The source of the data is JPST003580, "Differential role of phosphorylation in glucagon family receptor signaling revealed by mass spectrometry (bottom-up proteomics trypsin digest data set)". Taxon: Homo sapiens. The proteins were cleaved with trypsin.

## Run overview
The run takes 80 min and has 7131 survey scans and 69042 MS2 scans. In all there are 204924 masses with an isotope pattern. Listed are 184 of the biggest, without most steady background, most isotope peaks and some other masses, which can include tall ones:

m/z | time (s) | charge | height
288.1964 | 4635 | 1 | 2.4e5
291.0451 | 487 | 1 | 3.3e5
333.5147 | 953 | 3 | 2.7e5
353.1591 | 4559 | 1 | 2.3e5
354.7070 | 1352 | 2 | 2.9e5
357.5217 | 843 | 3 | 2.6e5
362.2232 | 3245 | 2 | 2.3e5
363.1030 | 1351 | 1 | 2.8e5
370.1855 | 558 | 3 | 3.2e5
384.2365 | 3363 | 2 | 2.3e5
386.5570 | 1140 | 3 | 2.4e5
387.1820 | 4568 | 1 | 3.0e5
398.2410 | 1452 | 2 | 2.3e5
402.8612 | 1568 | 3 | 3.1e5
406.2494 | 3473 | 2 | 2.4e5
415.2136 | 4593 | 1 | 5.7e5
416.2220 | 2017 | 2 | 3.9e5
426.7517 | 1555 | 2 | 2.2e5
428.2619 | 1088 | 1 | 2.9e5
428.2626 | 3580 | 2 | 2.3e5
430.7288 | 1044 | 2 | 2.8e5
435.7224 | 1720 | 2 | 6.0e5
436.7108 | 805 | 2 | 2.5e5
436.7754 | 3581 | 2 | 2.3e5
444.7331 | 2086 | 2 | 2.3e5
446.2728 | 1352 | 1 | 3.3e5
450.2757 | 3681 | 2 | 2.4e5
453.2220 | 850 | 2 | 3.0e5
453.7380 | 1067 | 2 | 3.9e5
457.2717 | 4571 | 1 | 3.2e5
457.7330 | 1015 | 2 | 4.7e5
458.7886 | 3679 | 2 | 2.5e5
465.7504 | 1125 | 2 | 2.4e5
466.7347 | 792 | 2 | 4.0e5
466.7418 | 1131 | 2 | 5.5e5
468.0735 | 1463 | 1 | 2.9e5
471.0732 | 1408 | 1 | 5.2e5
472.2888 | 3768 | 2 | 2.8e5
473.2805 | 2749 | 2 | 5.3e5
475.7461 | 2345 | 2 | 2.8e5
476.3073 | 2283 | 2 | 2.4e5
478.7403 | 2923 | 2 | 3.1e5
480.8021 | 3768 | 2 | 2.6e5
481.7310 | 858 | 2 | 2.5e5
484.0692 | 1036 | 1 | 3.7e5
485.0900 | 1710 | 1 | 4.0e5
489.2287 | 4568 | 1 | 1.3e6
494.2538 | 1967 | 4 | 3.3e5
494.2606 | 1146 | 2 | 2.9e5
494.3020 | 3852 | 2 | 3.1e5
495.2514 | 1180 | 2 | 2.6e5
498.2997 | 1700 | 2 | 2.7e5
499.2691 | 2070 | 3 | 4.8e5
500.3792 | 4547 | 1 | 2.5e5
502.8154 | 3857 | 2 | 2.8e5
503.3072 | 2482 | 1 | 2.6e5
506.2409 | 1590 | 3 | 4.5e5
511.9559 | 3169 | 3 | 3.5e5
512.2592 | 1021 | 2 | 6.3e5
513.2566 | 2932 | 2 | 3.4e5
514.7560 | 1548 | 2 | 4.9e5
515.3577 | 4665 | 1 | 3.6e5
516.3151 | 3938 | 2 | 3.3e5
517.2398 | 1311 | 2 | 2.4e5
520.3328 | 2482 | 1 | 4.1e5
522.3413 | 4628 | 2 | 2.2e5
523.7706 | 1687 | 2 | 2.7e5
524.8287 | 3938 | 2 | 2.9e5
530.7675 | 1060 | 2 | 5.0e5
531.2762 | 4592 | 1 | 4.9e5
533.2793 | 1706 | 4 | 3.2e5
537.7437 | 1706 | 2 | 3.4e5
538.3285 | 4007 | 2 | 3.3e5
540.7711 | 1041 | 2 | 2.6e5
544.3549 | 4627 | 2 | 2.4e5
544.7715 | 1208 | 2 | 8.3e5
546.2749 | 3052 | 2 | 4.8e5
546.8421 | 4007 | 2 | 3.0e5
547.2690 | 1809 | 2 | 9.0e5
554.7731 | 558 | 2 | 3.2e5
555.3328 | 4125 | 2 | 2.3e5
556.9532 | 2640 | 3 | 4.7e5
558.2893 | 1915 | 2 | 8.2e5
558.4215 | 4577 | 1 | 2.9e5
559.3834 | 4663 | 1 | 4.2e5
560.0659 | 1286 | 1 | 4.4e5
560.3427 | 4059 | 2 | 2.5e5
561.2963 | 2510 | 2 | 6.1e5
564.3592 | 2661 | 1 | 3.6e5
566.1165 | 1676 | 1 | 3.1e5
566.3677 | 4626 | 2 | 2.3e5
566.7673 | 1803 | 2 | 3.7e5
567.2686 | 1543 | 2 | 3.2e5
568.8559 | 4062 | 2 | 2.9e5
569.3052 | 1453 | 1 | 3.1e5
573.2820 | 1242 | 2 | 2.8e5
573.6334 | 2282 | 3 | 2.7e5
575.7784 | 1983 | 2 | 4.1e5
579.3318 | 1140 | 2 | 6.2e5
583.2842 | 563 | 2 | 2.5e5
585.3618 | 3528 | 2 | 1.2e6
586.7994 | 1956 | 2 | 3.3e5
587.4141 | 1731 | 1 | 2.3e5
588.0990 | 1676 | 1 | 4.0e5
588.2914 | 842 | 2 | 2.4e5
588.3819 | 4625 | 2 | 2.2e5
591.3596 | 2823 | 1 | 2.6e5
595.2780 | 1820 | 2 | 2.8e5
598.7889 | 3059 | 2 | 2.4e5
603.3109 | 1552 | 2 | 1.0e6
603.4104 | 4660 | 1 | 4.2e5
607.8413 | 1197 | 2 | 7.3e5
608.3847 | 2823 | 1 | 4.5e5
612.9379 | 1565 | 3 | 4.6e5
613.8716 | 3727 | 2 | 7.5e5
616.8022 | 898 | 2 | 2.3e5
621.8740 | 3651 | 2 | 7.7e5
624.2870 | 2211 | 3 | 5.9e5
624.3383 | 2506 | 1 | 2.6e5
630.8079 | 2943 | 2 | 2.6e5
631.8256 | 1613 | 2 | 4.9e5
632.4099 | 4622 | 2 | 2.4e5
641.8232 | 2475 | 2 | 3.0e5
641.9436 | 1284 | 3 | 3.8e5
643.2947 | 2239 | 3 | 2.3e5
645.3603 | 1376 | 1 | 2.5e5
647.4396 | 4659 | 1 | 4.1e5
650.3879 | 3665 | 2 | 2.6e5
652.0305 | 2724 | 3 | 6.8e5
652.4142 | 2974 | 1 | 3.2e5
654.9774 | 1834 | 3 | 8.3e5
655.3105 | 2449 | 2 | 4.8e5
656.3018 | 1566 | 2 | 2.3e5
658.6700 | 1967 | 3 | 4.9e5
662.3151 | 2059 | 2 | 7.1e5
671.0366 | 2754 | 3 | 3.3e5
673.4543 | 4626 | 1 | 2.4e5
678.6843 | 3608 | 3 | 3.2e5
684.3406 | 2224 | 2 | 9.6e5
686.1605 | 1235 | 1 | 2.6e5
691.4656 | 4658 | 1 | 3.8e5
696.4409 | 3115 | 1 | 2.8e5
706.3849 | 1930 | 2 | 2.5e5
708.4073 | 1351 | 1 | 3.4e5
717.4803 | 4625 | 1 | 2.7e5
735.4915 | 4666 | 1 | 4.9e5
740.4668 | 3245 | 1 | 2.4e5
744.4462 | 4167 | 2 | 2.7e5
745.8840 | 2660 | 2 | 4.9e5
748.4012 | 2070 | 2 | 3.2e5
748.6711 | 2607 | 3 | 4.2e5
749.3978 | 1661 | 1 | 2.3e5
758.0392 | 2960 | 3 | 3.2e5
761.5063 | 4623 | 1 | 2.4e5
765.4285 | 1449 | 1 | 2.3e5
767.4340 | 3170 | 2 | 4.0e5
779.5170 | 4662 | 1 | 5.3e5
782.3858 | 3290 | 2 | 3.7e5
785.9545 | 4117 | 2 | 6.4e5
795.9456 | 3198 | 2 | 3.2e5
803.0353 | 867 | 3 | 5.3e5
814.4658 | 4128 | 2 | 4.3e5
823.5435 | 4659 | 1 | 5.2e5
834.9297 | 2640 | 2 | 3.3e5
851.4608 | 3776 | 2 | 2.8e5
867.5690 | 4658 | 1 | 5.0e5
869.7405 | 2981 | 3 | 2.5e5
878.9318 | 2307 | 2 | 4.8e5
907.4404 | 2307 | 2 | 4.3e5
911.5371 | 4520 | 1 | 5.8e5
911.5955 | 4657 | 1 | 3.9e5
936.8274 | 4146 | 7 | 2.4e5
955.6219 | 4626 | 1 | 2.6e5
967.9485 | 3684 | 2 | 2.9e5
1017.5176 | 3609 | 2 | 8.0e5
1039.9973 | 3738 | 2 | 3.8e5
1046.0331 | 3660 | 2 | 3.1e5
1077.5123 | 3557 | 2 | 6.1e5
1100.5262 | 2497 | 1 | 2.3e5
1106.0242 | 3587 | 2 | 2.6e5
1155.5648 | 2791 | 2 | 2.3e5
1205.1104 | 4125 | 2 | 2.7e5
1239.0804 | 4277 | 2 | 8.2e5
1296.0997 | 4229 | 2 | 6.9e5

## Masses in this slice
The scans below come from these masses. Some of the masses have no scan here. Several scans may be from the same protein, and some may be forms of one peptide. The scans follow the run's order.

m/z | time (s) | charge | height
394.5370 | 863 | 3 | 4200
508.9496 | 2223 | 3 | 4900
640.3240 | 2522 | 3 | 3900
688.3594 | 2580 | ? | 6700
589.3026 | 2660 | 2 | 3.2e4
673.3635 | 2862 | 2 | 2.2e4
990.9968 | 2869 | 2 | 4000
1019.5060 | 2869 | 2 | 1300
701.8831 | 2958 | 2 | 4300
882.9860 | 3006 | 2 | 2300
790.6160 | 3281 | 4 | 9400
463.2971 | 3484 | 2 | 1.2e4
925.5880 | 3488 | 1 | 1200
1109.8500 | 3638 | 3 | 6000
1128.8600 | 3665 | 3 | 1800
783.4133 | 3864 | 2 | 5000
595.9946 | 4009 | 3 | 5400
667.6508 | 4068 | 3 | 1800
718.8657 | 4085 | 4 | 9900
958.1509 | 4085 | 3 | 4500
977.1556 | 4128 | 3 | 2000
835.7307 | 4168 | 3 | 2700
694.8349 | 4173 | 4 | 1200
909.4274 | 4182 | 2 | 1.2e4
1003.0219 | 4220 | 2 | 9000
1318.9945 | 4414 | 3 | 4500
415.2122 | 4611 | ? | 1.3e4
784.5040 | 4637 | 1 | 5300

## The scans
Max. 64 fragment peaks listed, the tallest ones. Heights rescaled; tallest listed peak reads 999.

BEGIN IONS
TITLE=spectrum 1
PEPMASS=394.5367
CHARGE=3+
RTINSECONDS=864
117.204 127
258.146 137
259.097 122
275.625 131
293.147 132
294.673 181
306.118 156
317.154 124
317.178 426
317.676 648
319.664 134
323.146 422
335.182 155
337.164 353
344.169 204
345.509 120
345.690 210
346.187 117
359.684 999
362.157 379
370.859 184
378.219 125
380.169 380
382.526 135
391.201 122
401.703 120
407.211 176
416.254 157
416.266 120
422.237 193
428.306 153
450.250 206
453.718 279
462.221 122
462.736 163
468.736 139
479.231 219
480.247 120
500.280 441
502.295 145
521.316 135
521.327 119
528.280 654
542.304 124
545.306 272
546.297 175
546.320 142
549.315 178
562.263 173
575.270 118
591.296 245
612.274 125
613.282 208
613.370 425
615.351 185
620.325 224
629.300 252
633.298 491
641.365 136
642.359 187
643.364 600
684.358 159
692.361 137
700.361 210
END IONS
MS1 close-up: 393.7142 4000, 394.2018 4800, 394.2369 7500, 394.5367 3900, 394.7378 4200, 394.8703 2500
Assigned peaks: no assignments
Top candidate: no reliable match

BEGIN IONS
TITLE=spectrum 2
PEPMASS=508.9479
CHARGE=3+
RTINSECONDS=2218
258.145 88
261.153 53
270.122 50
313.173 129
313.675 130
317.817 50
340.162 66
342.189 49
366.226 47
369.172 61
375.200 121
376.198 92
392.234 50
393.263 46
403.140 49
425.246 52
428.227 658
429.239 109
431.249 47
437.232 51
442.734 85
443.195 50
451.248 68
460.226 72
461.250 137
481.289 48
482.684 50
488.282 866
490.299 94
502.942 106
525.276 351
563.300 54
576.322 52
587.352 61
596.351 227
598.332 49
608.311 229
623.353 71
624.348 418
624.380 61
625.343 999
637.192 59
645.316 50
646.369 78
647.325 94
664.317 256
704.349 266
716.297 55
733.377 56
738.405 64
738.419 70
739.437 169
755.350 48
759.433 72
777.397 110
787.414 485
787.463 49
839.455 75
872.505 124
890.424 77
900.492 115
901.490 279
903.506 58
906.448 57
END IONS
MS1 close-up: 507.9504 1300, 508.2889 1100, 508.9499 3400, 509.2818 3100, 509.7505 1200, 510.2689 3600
Assigned peaks: y3 = 375.20, y4 = 488.28, y5 = 625.34, y5++ = 313.17, y6 = 738.42, y7 = 901.49, y7++ = 451.25, b3 = 428.23, b4 = 525.28, b5 = 624.35, b6 = 787.41, b7 = 900.49, y5-NH3 = 608.31, y7-NH3++ = 442.73, a5 = 596.35, prec-H2O+++ = 502.94
Top candidate: (+57.02)-RVDPVYIHLAER (65%); or something else (35%)
From: Acetyl-CoA carboxylase 1 (ACACA, Q13085), if the peptide is right

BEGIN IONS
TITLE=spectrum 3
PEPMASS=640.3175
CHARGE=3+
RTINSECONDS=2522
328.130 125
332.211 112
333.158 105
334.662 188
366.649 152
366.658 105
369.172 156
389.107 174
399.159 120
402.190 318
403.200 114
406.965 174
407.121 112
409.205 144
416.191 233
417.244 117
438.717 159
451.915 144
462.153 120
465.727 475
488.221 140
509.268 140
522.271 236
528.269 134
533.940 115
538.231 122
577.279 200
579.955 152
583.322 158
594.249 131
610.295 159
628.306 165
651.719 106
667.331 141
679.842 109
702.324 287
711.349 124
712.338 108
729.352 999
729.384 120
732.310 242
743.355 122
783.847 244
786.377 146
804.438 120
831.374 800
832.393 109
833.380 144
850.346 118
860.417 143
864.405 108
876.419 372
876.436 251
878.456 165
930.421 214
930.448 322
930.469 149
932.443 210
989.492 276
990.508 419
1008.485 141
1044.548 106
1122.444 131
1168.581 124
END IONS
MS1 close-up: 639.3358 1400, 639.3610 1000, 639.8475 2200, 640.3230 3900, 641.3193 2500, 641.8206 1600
Assigned peaks: y6 = 628.31, y7 = 729.35, y8 = 876.42, y8++ = 438.72, y9 = 989.49, b6 = 732.31, b6++ = 366.66, b7 = 831.37, b7++ = 416.19, b8 = 930.45, b8++ = 465.73, b9++ = 522.27, y6-H2O = 610.30, y7-H2O = 711.35, y7-NH3 = 712.34, a3 = 417.24
Top candidate: (+57.02)-HHLGDDVVLFTTDGAHK (20%); or HH(+57.02)LGDDVVLFTTDGAHK (10%); or H(+57.02)HLGDDVVLFTTDGAHK (5%); or something else (65%)
Too few site-determining ions to place the modification firmly.
From: Beta-galactosidase (GLB1, P16278), if the peptide is right

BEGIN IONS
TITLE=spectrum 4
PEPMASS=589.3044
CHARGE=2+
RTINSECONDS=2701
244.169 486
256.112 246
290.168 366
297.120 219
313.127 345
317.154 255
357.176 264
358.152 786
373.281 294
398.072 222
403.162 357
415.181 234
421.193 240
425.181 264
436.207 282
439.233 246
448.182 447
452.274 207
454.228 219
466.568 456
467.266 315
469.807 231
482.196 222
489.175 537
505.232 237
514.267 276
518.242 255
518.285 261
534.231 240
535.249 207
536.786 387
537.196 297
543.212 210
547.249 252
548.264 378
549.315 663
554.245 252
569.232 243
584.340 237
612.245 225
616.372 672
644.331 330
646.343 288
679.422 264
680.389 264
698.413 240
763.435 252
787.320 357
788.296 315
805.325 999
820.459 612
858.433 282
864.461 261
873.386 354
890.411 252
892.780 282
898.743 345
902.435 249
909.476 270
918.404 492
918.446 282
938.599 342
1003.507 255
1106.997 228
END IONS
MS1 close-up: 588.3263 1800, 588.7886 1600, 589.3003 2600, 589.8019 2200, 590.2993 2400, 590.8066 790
Assigned peaks: y3 = 373.28, y5 = 616.37, y6 = 763.44, y7 = 820.46, b2 = 358.15, b6 = 805.33, b6++ = 403.16, b7 = 918.40, b6-H2O = 787.32, b6-NH3 = 788.30, a7 = 890.41, NEI internal = 357.18, GFNE internal = 448.18
Top candidate: (+57.02)-HYGFNEILK (35%); or H(+57.02)YGFNEILK (30%); or something else (35%)
Too few site-determining ions to place the modification firmly.
From: TBC1 domain family member 15 (TBC1D15, Q8TC07), if the peptide is right

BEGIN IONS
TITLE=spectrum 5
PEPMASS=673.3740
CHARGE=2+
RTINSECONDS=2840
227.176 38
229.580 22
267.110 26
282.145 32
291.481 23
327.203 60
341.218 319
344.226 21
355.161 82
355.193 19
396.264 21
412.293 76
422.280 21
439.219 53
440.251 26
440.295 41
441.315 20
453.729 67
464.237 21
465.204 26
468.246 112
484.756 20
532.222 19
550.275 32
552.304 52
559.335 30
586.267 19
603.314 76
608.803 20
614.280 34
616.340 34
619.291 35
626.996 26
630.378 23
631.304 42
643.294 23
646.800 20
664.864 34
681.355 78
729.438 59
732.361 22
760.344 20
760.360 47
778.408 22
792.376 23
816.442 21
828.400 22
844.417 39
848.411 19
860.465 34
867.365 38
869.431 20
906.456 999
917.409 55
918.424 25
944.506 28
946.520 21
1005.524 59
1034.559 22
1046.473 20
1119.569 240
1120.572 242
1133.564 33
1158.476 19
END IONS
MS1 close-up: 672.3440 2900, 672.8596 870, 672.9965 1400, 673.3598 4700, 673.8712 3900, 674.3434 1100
Assigned peaks: y3 = 439.22, y4 = 552.30, y7 = 906.46, y7++ = 453.73, y8 = 1005.52, y9 = 1119.57, b2 = 227.18, b3 = 341.22, y6-NH3 = 792.38, b4-H2O = 422.28, prec-NH3++ = 664.86, LNV internal = 327.20, PQE internal = 355.16, PQEL internal = 468.25, y9 13C = 1120.57
Top candidate: ILNVPQELYEK (99%)
From: Acetyl-CoA carboxylase 1 (ACACA, Q13085)

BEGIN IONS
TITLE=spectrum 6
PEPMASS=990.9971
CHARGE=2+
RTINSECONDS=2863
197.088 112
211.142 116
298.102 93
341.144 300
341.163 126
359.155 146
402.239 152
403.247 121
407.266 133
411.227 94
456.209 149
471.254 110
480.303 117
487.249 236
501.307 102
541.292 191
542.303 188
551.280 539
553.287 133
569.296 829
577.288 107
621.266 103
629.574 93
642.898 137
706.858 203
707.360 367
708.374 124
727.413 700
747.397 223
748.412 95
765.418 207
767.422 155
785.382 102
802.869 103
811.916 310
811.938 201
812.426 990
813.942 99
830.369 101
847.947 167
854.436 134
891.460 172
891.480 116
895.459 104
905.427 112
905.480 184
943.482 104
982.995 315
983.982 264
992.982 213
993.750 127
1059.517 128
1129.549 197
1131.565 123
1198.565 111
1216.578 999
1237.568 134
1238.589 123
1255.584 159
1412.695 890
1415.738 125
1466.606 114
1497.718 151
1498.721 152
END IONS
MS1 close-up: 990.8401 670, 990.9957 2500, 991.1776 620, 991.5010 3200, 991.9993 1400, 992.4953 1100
Assigned peaks: y3 = 402.24, y4 = 501.31, y6 = 727.41, y8 = 943.48, y10 = 1129.55, y11 = 1216.58, y13 = 1412.70, y13++ = 706.86, y15++ = 811.92, b4 = 359.16, b5 = 456.21, b6 = 569.30, b8 = 765.42, y11-H2O = 1198.57, b4-H2O = 341.14, b6-H2O = 551.28, b8-H2O = 747.40, b10-H2O = 905.48, PL internal = 211.14, PLPV internal = 407.27
Top candidate: AESAPLPVSADDTPEVLNR (99%)
From: Phosphatidate cytidylyltransferase 2 (CDS2, O95674)

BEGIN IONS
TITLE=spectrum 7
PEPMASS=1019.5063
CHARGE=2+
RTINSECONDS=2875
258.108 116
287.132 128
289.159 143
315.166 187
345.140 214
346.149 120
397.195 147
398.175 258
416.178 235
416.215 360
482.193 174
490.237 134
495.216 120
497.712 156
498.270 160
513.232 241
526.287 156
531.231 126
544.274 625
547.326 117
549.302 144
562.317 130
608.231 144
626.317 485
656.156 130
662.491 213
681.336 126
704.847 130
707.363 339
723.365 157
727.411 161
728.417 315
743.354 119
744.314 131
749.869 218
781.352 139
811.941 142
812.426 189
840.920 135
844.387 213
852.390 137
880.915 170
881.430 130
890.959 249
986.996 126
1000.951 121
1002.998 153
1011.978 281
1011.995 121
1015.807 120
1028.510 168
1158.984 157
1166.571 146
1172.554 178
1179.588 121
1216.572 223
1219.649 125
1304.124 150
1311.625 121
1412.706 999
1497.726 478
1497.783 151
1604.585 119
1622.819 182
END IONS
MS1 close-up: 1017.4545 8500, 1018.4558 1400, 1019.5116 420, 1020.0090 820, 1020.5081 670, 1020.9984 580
Against scan 6, this peptide measures about 57.02 Da heavier. Recurring here: scan 6's y6, y11 and y13. Moved by the same mass: that scan's b4 to 416.18, b5 to 513.23, b6 to 626.32.
Assigned peaks: y2 = 289.16, y6 = 727.41, y11 = 1216.57, y13 = 1412.71, y15 = 1622.82, y17++ = 890.96, b2 = 258.11, b3 = 345.14, b4 = 416.18, b5 = 513.23, b6 = 626.32, b7 = 723.37, b13 = 1311.63, b4-H2O = 398.18, b5-H2O = 495.22
Top candidate: (+57.02)-AESAPLPVSADDTPEVLNR (70%); or something else (30%)
From: Phosphatidate cytidylyltransferase 2 (CDS2, O95674), if the peptide is right

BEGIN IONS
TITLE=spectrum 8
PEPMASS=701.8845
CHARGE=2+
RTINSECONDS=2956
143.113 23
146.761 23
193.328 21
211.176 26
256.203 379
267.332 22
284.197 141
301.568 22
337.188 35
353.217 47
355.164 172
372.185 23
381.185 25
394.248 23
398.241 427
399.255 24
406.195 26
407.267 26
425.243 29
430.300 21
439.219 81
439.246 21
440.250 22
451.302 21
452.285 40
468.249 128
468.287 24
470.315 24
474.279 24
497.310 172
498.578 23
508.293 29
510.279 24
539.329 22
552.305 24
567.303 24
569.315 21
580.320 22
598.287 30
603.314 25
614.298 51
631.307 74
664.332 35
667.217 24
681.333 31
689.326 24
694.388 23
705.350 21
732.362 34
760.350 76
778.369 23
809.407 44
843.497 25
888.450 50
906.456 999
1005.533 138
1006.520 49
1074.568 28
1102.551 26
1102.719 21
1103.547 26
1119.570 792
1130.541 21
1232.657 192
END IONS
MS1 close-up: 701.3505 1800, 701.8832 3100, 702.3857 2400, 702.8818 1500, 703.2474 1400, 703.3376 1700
Relative to scan 5, the neutral mass is about 57.02 Da heavier. The peaks in common include that scan's y3, y4, y7, y8 and y9. Shifted by that mass: that scan's b2 to 284.20, b3 to 398.24.
Assigned peaks: y3 = 439.22, y4 = 552.31, y6 = 809.41, y7 = 906.46, y8 = 1005.53, y9 = 1119.57, y10 = 1232.66, b2 = 284.20, b3 = 398.24, b4 = 497.31, y7-H2O = 888.45, y9-NH3 = 1102.55, a2 = 256.20, PQE internal = 355.16, ELY internal = 406.20, PQEL internal = 468.25, PQELY internal = 631.31, PQELYE internal = 760.35, y9-NH3 13C = 1103.55
Top candidate: (+57.02)-ILNVPQELYEK (85%); or something else (15%)
From: Acetyl-CoA carboxylase 1 (ACACA, Q13085)

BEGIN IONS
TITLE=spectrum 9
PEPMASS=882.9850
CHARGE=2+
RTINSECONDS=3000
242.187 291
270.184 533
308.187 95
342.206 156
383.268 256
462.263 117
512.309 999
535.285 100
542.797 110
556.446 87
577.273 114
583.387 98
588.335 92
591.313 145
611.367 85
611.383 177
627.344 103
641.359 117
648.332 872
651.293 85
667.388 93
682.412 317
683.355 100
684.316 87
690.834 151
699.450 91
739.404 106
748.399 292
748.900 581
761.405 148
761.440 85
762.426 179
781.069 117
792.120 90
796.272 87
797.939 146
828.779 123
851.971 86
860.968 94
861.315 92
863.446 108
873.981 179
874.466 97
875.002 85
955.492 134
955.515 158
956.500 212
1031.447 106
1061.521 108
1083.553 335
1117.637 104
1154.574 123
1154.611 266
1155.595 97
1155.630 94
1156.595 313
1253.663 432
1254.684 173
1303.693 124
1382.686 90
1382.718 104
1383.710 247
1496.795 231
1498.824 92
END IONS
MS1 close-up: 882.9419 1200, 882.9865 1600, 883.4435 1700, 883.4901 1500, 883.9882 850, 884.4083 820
Assigned peaks: no assignments
Top candidate: no peptide assigned

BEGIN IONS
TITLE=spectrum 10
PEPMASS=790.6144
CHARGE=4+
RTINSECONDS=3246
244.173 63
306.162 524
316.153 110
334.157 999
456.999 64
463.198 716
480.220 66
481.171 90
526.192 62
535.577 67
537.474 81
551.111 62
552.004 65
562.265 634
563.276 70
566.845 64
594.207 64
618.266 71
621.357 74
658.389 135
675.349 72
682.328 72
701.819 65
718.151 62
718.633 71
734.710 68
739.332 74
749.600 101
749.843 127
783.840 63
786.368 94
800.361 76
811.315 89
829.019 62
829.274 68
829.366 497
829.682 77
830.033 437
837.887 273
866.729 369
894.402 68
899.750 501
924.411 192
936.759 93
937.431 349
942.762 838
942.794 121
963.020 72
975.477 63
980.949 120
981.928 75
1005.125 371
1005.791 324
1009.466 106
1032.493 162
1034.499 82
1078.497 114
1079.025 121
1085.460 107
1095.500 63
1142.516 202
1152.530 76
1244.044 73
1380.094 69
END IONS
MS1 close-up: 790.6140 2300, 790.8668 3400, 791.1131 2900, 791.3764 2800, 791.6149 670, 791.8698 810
Assigned peaks: y5 = 658.39, y8 = 975.48, y9 = 1032.49, y15++ = 837.89, y23+++ = 866.73, y24+++ = 899.75, y25+++ = 942.76, b2 = 334.16, b3 = 463.20, b4 = 562.27, b5 = 675.35, y10-NH3 = 1152.53, y12-NH3++ = 701.82, y15-NH3++ = 829.37, a2 = 306.16, H(+57.02)GID internal = 480.22, SDEH(+57.02) internal = 526.19
Top candidate: FWEVISDEH(+57.02)GIDPTGSYHGDSDLQLER (20%); or FWEVISDE(+57.02)HGIDPTGSYHGDSDLQLER (5%); or FWEVISD(+57.02)EHGIDPTGSYHGDSDLQLER (5%); or FWEVISDEHGID(+57.02)PTGSYHGDSDLQLER (5%); or something else (65%)
Too few site-determining ions to place the modification firmly.
From: Tubulin beta-2B chain (TUBB2B, Q9BVA1) (or a close relative), if the peptide is right

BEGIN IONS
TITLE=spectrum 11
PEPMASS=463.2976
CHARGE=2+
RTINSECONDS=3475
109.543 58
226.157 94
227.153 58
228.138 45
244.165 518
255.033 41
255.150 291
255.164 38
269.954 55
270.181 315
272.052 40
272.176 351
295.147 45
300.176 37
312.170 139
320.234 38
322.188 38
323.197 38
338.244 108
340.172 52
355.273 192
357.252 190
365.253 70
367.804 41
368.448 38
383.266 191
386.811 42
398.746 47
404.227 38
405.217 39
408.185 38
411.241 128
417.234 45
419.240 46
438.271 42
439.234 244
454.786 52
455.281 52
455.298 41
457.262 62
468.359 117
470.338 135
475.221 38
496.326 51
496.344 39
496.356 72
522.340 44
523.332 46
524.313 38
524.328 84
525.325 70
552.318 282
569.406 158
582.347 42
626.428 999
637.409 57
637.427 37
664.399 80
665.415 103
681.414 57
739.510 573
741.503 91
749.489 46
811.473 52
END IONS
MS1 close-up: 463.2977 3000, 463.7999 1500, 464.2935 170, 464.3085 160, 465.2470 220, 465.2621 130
Assigned peaks: y2 = 244.17, y3 = 357.25, y4 = 470.34, y5 = 569.41, y6 = 626.43, y7 = 739.51, b2 = 300.18, y2-H2O = 226.16, a2 = 272.18, prec-NH3++ = 454.79, LGV internal = 270.18, LGVL internal = 383.27
Top candidate: WLGVLLPK (99%)
From: Beta-galactosidase (GLB1, P16278)

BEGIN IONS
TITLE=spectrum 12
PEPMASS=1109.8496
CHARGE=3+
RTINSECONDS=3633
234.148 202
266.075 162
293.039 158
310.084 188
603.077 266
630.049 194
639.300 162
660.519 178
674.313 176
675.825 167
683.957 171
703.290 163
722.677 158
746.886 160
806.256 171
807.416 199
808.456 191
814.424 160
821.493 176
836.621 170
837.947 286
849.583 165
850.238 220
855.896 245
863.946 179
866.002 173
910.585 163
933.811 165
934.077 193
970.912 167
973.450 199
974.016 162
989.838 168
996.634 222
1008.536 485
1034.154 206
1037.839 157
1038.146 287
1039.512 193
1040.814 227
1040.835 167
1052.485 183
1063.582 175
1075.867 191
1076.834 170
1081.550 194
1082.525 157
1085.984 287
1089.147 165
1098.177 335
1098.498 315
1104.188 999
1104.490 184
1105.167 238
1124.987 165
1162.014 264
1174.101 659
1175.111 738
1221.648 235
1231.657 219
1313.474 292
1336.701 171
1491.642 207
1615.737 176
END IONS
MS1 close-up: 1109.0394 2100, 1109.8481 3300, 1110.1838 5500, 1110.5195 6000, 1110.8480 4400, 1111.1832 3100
Assigned peaks: y2 = 234.15, y11 = 1063.58, y13 = 1221.65, y22++ = 1081.55, y24++ = 1174.10, b11 = 1313.47, b7-H2O = 850.24, prec-NH3+++ = 1104.19
Top candidate: ESESC(+57.02)DC(+57.02)LQGFQLTHSLGGGTGSGMGTLLISK (60%); or something else (40%)
From: Tubulin beta-2B chain (TUBB2B, Q9BVA1) (or a close relative), if the peptide is right

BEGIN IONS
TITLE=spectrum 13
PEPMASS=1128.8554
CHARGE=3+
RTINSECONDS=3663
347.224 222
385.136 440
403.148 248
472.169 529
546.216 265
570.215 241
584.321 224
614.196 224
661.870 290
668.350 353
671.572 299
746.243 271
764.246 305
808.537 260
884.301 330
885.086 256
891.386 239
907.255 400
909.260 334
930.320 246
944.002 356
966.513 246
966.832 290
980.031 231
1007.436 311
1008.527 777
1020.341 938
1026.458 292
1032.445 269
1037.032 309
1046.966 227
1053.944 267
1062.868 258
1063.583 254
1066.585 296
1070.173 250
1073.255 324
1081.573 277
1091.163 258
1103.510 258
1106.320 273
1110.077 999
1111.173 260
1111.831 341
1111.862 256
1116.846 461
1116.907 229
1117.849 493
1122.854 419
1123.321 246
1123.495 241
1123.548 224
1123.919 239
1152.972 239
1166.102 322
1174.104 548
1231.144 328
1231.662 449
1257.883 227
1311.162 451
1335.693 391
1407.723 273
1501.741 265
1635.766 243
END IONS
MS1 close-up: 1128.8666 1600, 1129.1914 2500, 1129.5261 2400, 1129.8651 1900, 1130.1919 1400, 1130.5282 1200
Assigned peaks: y11 = 1063.58, y15 = 1335.69, y15++ = 668.35, y20++ = 944.00, y22++ = 1081.57, y23++ = 1110.08, y24++ = 1174.10, b3 = 403.15, b18++ = 1053.94, b3-H2O = 385.14, b4-H2O = 472.17, b7-H2O = 907.26, b8-H2O = 1020.34, b21-NH3++ = 1152.97, prec-H2O+++ = 1122.85
Top candidate: (+57.02)-ESESC(+57.02)DC(+57.02)LQGFQLTHSLGGGTGSGMGTLLISK (40%); or something else (60%)
From: Tubulin beta-2B chain (TUBB2B, Q9BVA1) (or a close relative), if the peptide is right

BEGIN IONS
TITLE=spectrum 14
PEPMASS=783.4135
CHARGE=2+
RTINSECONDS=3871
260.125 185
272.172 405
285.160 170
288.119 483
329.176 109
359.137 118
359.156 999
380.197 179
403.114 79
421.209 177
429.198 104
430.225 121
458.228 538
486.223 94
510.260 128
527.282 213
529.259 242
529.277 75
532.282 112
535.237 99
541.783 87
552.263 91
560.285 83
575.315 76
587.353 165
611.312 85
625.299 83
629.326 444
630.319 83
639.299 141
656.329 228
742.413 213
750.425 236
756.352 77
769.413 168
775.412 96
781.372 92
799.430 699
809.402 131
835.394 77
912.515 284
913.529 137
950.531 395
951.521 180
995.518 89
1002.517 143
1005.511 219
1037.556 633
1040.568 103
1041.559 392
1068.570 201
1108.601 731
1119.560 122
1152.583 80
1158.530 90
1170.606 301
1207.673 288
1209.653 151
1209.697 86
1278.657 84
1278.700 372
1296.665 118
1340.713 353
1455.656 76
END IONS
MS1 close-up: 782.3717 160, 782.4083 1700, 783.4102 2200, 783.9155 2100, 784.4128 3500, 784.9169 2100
Assigned peaks: y5 = 587.35, y6 = 750.43, y8 = 950.53, y9 = 1037.56, y10 = 1108.60, y11 = 1207.67, y12 = 1278.70, b2 = 288.12, b3 = 359.16, b4 = 458.23, b5 = 529.26, a2 = 260.13
Top candidate: (+57.02)-TEAVASSLYDILAR (70%); or something else (30%)
From: Beta-galactosidase (GLB1, P16278), if the peptide is right

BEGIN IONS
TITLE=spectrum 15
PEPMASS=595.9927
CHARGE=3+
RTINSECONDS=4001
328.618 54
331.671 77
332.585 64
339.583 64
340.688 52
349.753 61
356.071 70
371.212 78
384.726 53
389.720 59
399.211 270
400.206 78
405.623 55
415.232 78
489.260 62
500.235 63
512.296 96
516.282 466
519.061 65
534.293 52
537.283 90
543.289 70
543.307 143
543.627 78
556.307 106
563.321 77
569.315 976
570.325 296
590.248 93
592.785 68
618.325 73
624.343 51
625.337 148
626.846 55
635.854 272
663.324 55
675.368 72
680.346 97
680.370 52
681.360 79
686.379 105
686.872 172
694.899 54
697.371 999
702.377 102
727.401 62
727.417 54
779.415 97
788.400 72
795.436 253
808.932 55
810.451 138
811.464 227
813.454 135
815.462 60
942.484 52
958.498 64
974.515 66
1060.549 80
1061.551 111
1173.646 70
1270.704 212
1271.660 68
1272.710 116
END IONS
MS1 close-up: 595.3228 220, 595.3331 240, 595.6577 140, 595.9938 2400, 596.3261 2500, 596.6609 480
Assigned peaks: y3 = 399.21, y4 = 512.30, y5 = 569.32, y6 = 697.37, y7 = 810.45, y9 = 1060.55, y10 = 1173.65, y11 = 1270.70, y11++ = 635.85, y12++ = 686.38, b3 = 415.23, b4 = 516.28, b7 = 813.45, y6-NH3 = 680.35, y11-H2O++ = 626.85, b7-H2O = 795.44, b8-H2O = 958.50
Top candidate: (+57.02)-LPFTPLSYIQGLSHR (75%); or something else (25%)
From: Calcium load-activated calcium channel (TMCO1, Q9UM00), if the peptide is right

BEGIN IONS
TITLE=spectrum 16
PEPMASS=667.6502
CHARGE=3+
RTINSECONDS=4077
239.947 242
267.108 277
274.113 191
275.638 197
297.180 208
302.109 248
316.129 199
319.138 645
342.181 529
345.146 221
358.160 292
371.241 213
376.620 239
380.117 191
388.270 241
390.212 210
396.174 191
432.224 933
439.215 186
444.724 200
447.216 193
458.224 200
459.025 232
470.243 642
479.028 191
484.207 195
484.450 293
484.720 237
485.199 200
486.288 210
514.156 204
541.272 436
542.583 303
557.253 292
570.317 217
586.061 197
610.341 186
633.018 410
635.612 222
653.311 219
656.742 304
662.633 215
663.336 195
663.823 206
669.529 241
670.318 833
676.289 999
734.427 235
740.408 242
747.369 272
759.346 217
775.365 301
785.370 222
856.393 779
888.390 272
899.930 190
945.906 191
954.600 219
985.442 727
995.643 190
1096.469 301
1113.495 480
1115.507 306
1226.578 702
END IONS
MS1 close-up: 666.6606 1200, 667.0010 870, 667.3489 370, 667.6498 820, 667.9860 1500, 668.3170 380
Assigned peaks: y6 = 775.37, y7++ = 444.72, b7 = 856.39, b8 = 985.44, b9 = 1113.50, b9++ = 557.25, b10 = 1226.58, b8-H2O++ = 484.21, b9-NH3 = 1096.47
Top candidate: ELSEIM(+15.99)HEQIC(+57.02)PLEEK (90%)
From: Isoform 4 of Dedicator of cytokinesis protein 9 (DOCK9, Q9BZ29-4)

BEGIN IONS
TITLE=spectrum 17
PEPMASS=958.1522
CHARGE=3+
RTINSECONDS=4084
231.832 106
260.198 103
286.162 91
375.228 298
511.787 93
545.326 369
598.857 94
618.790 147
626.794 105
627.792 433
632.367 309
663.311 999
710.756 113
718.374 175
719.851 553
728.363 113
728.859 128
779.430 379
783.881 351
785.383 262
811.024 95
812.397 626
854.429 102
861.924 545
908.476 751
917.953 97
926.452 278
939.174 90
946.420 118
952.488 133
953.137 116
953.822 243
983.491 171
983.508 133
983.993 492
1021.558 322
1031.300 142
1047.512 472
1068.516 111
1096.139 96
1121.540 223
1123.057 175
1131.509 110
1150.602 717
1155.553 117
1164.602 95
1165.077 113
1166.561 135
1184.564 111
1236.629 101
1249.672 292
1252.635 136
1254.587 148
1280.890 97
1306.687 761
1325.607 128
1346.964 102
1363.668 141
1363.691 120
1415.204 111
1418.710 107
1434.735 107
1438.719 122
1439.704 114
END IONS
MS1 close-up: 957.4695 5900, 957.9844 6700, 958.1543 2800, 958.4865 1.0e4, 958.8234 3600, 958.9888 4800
Assigned peaks: y2 = 260.20, y3 = 375.23, y5 = 545.33, y6 = 632.37, y7 = 779.43, y8 = 908.48, y9 = 1021.56, y10 = 1150.60, y11 = 1249.67, y12 = 1306.69, y13 = 1434.74, b9 = 1068.52, b11 = 1254.59, b11++ = 627.79, b12 = 1325.61, b12++ = 663.31, b13 = 1438.72, b13++ = 719.85, b14++ = 783.88, b15++ = 812.40, b16++ = 861.92, b17++ = 926.45, b19++ = 1047.51, b25++ = 1363.67, b11-H2O++ = 618.79, b21-H2O++ = 1155.55, b22-NH3++ = 1184.56, prec-NH3+++ = 952.49
Top candidate: SISHYHETLGEALQGVELEFSGLDIK (99%)
From: Transmembrane 9 superfamily member 3 (TM9SF3, Q9HD45)

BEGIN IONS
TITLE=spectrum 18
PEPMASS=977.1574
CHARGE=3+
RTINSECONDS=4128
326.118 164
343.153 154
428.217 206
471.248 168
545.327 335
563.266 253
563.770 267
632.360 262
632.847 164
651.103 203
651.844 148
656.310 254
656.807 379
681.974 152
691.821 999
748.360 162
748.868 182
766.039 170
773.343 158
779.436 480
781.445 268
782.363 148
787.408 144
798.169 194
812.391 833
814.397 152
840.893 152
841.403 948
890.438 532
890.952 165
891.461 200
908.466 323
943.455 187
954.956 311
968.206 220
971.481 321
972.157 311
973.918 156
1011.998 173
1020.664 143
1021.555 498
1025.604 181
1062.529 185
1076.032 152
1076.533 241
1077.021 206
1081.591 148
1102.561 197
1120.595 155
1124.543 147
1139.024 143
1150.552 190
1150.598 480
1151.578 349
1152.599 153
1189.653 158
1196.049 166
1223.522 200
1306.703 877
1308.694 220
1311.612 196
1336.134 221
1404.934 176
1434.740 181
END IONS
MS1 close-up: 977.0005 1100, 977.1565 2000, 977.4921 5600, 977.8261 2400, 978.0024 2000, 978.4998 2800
Assigned peaks: y5 = 545.33, y6 = 632.36, y7 = 779.44, y8 = 908.47, y9 = 1021.56, y10 = 1150.60, y12 = 1306.70, y13 = 1434.74, b6 = 782.36, b9++ = 563.27, b11 = 1311.61, b11++ = 656.31, b12++ = 691.82, b13++ = 748.36, b14++ = 812.39, b15++ = 840.89, b16++ = 890.44, b17++ = 954.96, b19++ = 1076.03, y8-NH3 = 891.46, prec-NH3+++ = 971.48, VELE internal = 471.25, b9++ 13C = 563.77, b11++ 13C = 656.81, b13++ 13C = 748.87, b19++ 13C = 1076.53
Top candidate: SISH(+57.02)YHETLGEALQGVELEFSGLDIK (25%); or SISHYH(+57.02)ETLGEALQGVELEFSGLDIK (25%); or something else (50%)
Too few site-determining ions to place the modification firmly.
From: Transmembrane 9 superfamily member 3 (TM9SF3, Q9HD45), if the peptide is right

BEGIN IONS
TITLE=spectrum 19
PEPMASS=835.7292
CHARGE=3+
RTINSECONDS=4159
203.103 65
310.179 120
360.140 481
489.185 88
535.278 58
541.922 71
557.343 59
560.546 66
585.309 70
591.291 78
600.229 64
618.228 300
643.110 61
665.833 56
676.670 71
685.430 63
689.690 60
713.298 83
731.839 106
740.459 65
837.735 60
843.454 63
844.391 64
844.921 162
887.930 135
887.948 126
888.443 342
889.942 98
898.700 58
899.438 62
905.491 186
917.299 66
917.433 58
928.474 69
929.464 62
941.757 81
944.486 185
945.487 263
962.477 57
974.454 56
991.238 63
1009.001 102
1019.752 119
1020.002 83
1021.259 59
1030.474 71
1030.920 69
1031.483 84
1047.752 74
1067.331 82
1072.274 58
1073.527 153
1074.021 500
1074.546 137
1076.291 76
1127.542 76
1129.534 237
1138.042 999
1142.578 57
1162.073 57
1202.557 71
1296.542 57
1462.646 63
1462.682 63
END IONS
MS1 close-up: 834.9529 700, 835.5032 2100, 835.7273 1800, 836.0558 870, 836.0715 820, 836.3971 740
Assigned peaks: y2 = 310.18, y8 = 1030.47, y14++ = 887.93, y15++ = 944.49, y16++ = 1009.00, y17++ = 1073.53, y18++ = 1138.04, y19++ = 1202.56, b3 = 360.14, b4 = 489.19, b5 = 618.23, b10++ = 591.29, y4-NH3 = 535.28, y18-NH3++ = 1129.53, b6-H2O = 713.30, a2 = 203.10, y8 13C = 1031.48
Top candidate: TEEEEISLIHFFGEEYLEYK (90%)
From: Protein-S-isoprenylcysteine O-methyltransferase (ICMT, O60725)

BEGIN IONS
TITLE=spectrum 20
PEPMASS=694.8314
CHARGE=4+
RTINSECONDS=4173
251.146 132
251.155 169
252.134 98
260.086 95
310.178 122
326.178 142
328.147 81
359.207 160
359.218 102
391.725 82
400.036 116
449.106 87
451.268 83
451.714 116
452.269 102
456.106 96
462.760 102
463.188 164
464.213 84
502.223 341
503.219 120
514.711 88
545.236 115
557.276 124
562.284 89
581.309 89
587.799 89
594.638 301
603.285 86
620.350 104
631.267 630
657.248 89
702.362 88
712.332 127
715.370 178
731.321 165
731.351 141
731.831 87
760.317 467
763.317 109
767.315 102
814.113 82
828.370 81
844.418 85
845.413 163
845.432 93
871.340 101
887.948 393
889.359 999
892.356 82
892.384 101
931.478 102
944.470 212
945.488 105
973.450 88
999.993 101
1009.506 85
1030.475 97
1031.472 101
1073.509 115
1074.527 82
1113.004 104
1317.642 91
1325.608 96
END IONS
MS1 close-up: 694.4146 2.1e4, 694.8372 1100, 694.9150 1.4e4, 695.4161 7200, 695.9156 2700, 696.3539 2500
Against scan 19, the neutral mass is about 271.13 Da heavier. Shared peaks include scan 19's y2, y8, y14++, y15++ and y17++. Shifted by that mass: scan 19's b3 to 631.27 (b5 here), b4 to 760.32 (b6 here), b5 to 889.36 (b7 here).
Assigned peaks: y2 = 310.18, y5 = 715.37, y6 = 844.42, y7 = 973.45, y8 = 1030.48, y11++ = 731.35, y14++ = 887.95, y15++ = 944.47, y17++ = 1073.51, b4 = 502.22, b5 = 631.27, b6 = 760.32, b7 = 889.36, b9++ = 545.24, b17++ = 1031.47, b18++ = 1113.00, y16-H2O++ = 999.99, b7-H2O = 871.34, SLIH internal = 451.27
Top candidate: DRTEEEEISLIHFFGEEYLEYK (99%)
From: Protein-S-isoprenylcysteine O-methyltransferase (ICMT, O60725)

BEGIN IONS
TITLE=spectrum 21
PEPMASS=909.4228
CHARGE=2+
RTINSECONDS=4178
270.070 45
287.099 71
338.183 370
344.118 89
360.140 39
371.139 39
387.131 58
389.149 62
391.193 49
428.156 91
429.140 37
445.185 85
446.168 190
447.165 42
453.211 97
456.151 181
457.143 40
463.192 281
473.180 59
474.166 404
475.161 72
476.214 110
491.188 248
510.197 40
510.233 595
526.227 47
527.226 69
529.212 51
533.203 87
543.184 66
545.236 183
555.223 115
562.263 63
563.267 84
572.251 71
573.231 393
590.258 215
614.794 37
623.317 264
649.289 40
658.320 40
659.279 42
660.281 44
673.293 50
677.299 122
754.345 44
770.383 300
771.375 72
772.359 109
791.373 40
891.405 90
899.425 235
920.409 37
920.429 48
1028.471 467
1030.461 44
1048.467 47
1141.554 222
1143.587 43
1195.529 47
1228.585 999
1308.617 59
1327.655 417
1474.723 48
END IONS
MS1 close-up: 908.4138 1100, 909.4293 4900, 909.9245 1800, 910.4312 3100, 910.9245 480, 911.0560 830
Assigned peaks: y2 = 338.18, y3 = 453.21, y4 = 510.23, y5 = 623.32, y6 = 770.38, y7 = 899.43, y8 = 1028.47, y9 = 1141.55, y10 = 1228.59, y10++ = 614.79, y11 = 1327.66, y12 = 1474.72, b3 = 287.10, b4 = 344.12, b5 = 491.19, b6 = 590.26, b10 = 1048.47, b11 = 1195.53, b12 = 1308.62, b3-NH3 = 270.07, b5-H2O = 473.18, b5-NH3 = 474.17, b6-H2O = 572.25, b6-NH3 = 573.23, b7-H2O = 659.28, b8-H2O = 772.36, a5 = 463.19, a6 = 562.26
Top candidate: NGDGFVSLEEFLGDYR (99%)
From: Reticulocalbin-2 (RCN2, Q14257)

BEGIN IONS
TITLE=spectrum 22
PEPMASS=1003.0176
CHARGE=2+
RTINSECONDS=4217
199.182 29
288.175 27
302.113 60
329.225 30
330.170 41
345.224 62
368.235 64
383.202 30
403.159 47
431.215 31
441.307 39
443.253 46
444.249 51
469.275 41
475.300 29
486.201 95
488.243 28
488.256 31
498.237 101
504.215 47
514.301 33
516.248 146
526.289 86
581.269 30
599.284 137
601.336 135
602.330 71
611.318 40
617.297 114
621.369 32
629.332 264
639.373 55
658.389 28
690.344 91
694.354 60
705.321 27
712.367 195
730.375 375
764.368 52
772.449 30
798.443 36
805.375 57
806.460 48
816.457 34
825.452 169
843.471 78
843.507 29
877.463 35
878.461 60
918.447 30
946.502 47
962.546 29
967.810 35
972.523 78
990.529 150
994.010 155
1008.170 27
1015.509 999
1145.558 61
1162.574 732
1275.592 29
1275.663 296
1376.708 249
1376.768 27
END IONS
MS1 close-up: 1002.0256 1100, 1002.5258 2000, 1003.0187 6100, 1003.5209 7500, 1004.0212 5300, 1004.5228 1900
Assigned peaks: y3 = 345.22, y6 = 690.34, y7 = 805.38, y8 = 918.45, y9 = 1015.51, y10 = 1162.57, y11 = 1275.66, y12 = 1376.71, b4 = 443.25, b5 = 629.33, b6 = 730.38, b7 = 843.47, b8 = 990.53, y10-NH3 = 1145.56, b5-H2O = 611.32, b6-H2O = 712.37, b7-H2O = 825.45, b8-H2O = 972.52, a2 = 199.18, a5 = 601.34, prec-H2O++ = 994.01, DW internal = 302.11, LTD internal = 330.17, LTDW internal = 516.25
Top candidate: ILTDWTIFPLDTEDAVR (99%)
From: Beta-galactosidase (GLB1, P16278)

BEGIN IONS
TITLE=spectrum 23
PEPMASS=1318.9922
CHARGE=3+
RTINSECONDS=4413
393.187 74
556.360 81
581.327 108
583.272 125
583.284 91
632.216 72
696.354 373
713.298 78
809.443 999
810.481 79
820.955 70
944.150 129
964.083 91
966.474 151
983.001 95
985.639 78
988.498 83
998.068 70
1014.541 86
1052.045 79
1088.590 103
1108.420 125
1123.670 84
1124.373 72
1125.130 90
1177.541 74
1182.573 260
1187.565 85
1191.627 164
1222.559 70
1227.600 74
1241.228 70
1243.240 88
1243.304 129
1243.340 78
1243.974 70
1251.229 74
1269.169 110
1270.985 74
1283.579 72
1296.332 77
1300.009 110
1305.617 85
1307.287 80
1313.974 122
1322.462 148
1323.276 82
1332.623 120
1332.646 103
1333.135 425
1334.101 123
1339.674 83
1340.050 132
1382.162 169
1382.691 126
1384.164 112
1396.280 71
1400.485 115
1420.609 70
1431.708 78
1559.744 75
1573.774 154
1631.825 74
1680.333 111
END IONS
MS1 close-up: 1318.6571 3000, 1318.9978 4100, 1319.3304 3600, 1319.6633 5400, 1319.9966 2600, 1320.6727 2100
Assigned peaks: y22++ = 1227.60, y24++ = 1333.14, y28++ = 1573.77, b5 = 583.27, b6 = 696.35, b7 = 809.44, b10 = 1191.63
Top candidate: LDPQELLPWVVPNNQGIAQEEALHLIDEMDLN(+0.98)GDK (25%); or something else (75%)
From: Reticulocalbin-2 (RCN2, Q14257), if the peptide is right

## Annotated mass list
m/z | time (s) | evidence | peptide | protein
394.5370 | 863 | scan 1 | unassigned | -
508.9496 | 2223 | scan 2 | (+57.02)-RVDPVYIHLAER (uncertain) | ACACA, if the peptide is right
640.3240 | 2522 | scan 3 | (+57.02)-HHLGDDVVLFTTDGAHK (only a guess) | GLB1, if the peptide is right
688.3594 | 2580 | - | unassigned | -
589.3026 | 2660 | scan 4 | (+57.02)-HYGFNEILK (only a guess) | TBC1D15, if the peptide is right
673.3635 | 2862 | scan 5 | ILNVPQELYEK | ACACA
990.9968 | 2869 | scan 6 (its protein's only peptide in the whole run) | AESAPLPVSADDTPEVLNR | CDS2 (rests on one peptide)
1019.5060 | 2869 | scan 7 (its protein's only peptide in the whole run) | (+57.02)-AESAPLPVSADDTPEVLNR (uncertain) | CDS2, if the peptide is right (rests on one peptide)
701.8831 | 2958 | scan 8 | (+57.02)-ILNVPQELYEK | ACACA
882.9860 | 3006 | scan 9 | unassigned | -
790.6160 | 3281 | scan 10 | FWEVISDEH(+57.02)GIDPTGSYHGDSDLQLER (only a guess) | TUBB2B (or a close relative), if the peptide is right
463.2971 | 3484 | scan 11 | WLGVLLPK | GLB1
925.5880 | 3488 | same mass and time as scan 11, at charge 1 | WLGVLLPK | GLB1
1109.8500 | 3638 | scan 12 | ESESC(+57.02)DC(+57.02)LQGFQLTHSLGGGTGSGMGTLLISK (uncertain) | TUBB2B (or a close relative), if the peptide is right
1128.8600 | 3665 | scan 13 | (+57.02)-ESESC(+57.02)DC(+57.02)LQGFQLTHSLGGGTGSGMGTLLISK (only a guess) | TUBB2B (or a close relative), if the peptide is right
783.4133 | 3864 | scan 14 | (+57.02)-TEAVASSLYDILAR (uncertain) | GLB1, if the peptide is right
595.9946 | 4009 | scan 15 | (+57.02)-LPFTPLSYIQGLSHR (uncertain) | TMCO1, if the peptide is right
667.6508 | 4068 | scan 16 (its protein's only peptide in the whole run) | ELSEIM(+15.99)HEQIC(+57.02)PLEEK | DOCK9 (rests on one peptide)
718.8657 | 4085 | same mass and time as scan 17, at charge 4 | SISHYHETLGEALQGVELEFSGLDIK | TM9SF3
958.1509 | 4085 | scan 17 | SISHYHETLGEALQGVELEFSGLDIK | TM9SF3
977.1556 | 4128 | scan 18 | SISH(+57.02)YHETLGEALQGVELEFSGLDIK (only a guess) | TM9SF3, if the peptide is right
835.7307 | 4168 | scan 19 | TEEEEISLIHFFGEEYLEYK | ICMT
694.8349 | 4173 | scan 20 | DRTEEEEISLIHFFGEEYLEYK | ICMT
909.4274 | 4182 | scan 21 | NGDGFVSLEEFLGDYR | RCN2
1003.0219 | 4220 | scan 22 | ILTDWTIFPLDTEDAVR | GLB1
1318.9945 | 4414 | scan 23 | LDPQELLPWVVPNNQGIAQEEALHLIDEMDLN(+0.98)GDK (only a guess) | RCN2, if the peptide is right
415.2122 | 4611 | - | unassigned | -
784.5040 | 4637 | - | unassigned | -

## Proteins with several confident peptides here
- Scans 11 and 22: 2 peptides of Beta-galactosidase (GLB1, P16278). These scans cover residues 161-168 and 505-521 of its 677 residues. Scans 3 and 14 may belong here too.
- Scans 19 and 20: 2 peptides of Protein-S-isoprenylcysteine O-methyltransferase (ICMT, O60725). These scans cover residues 246-267 of its 284 residues.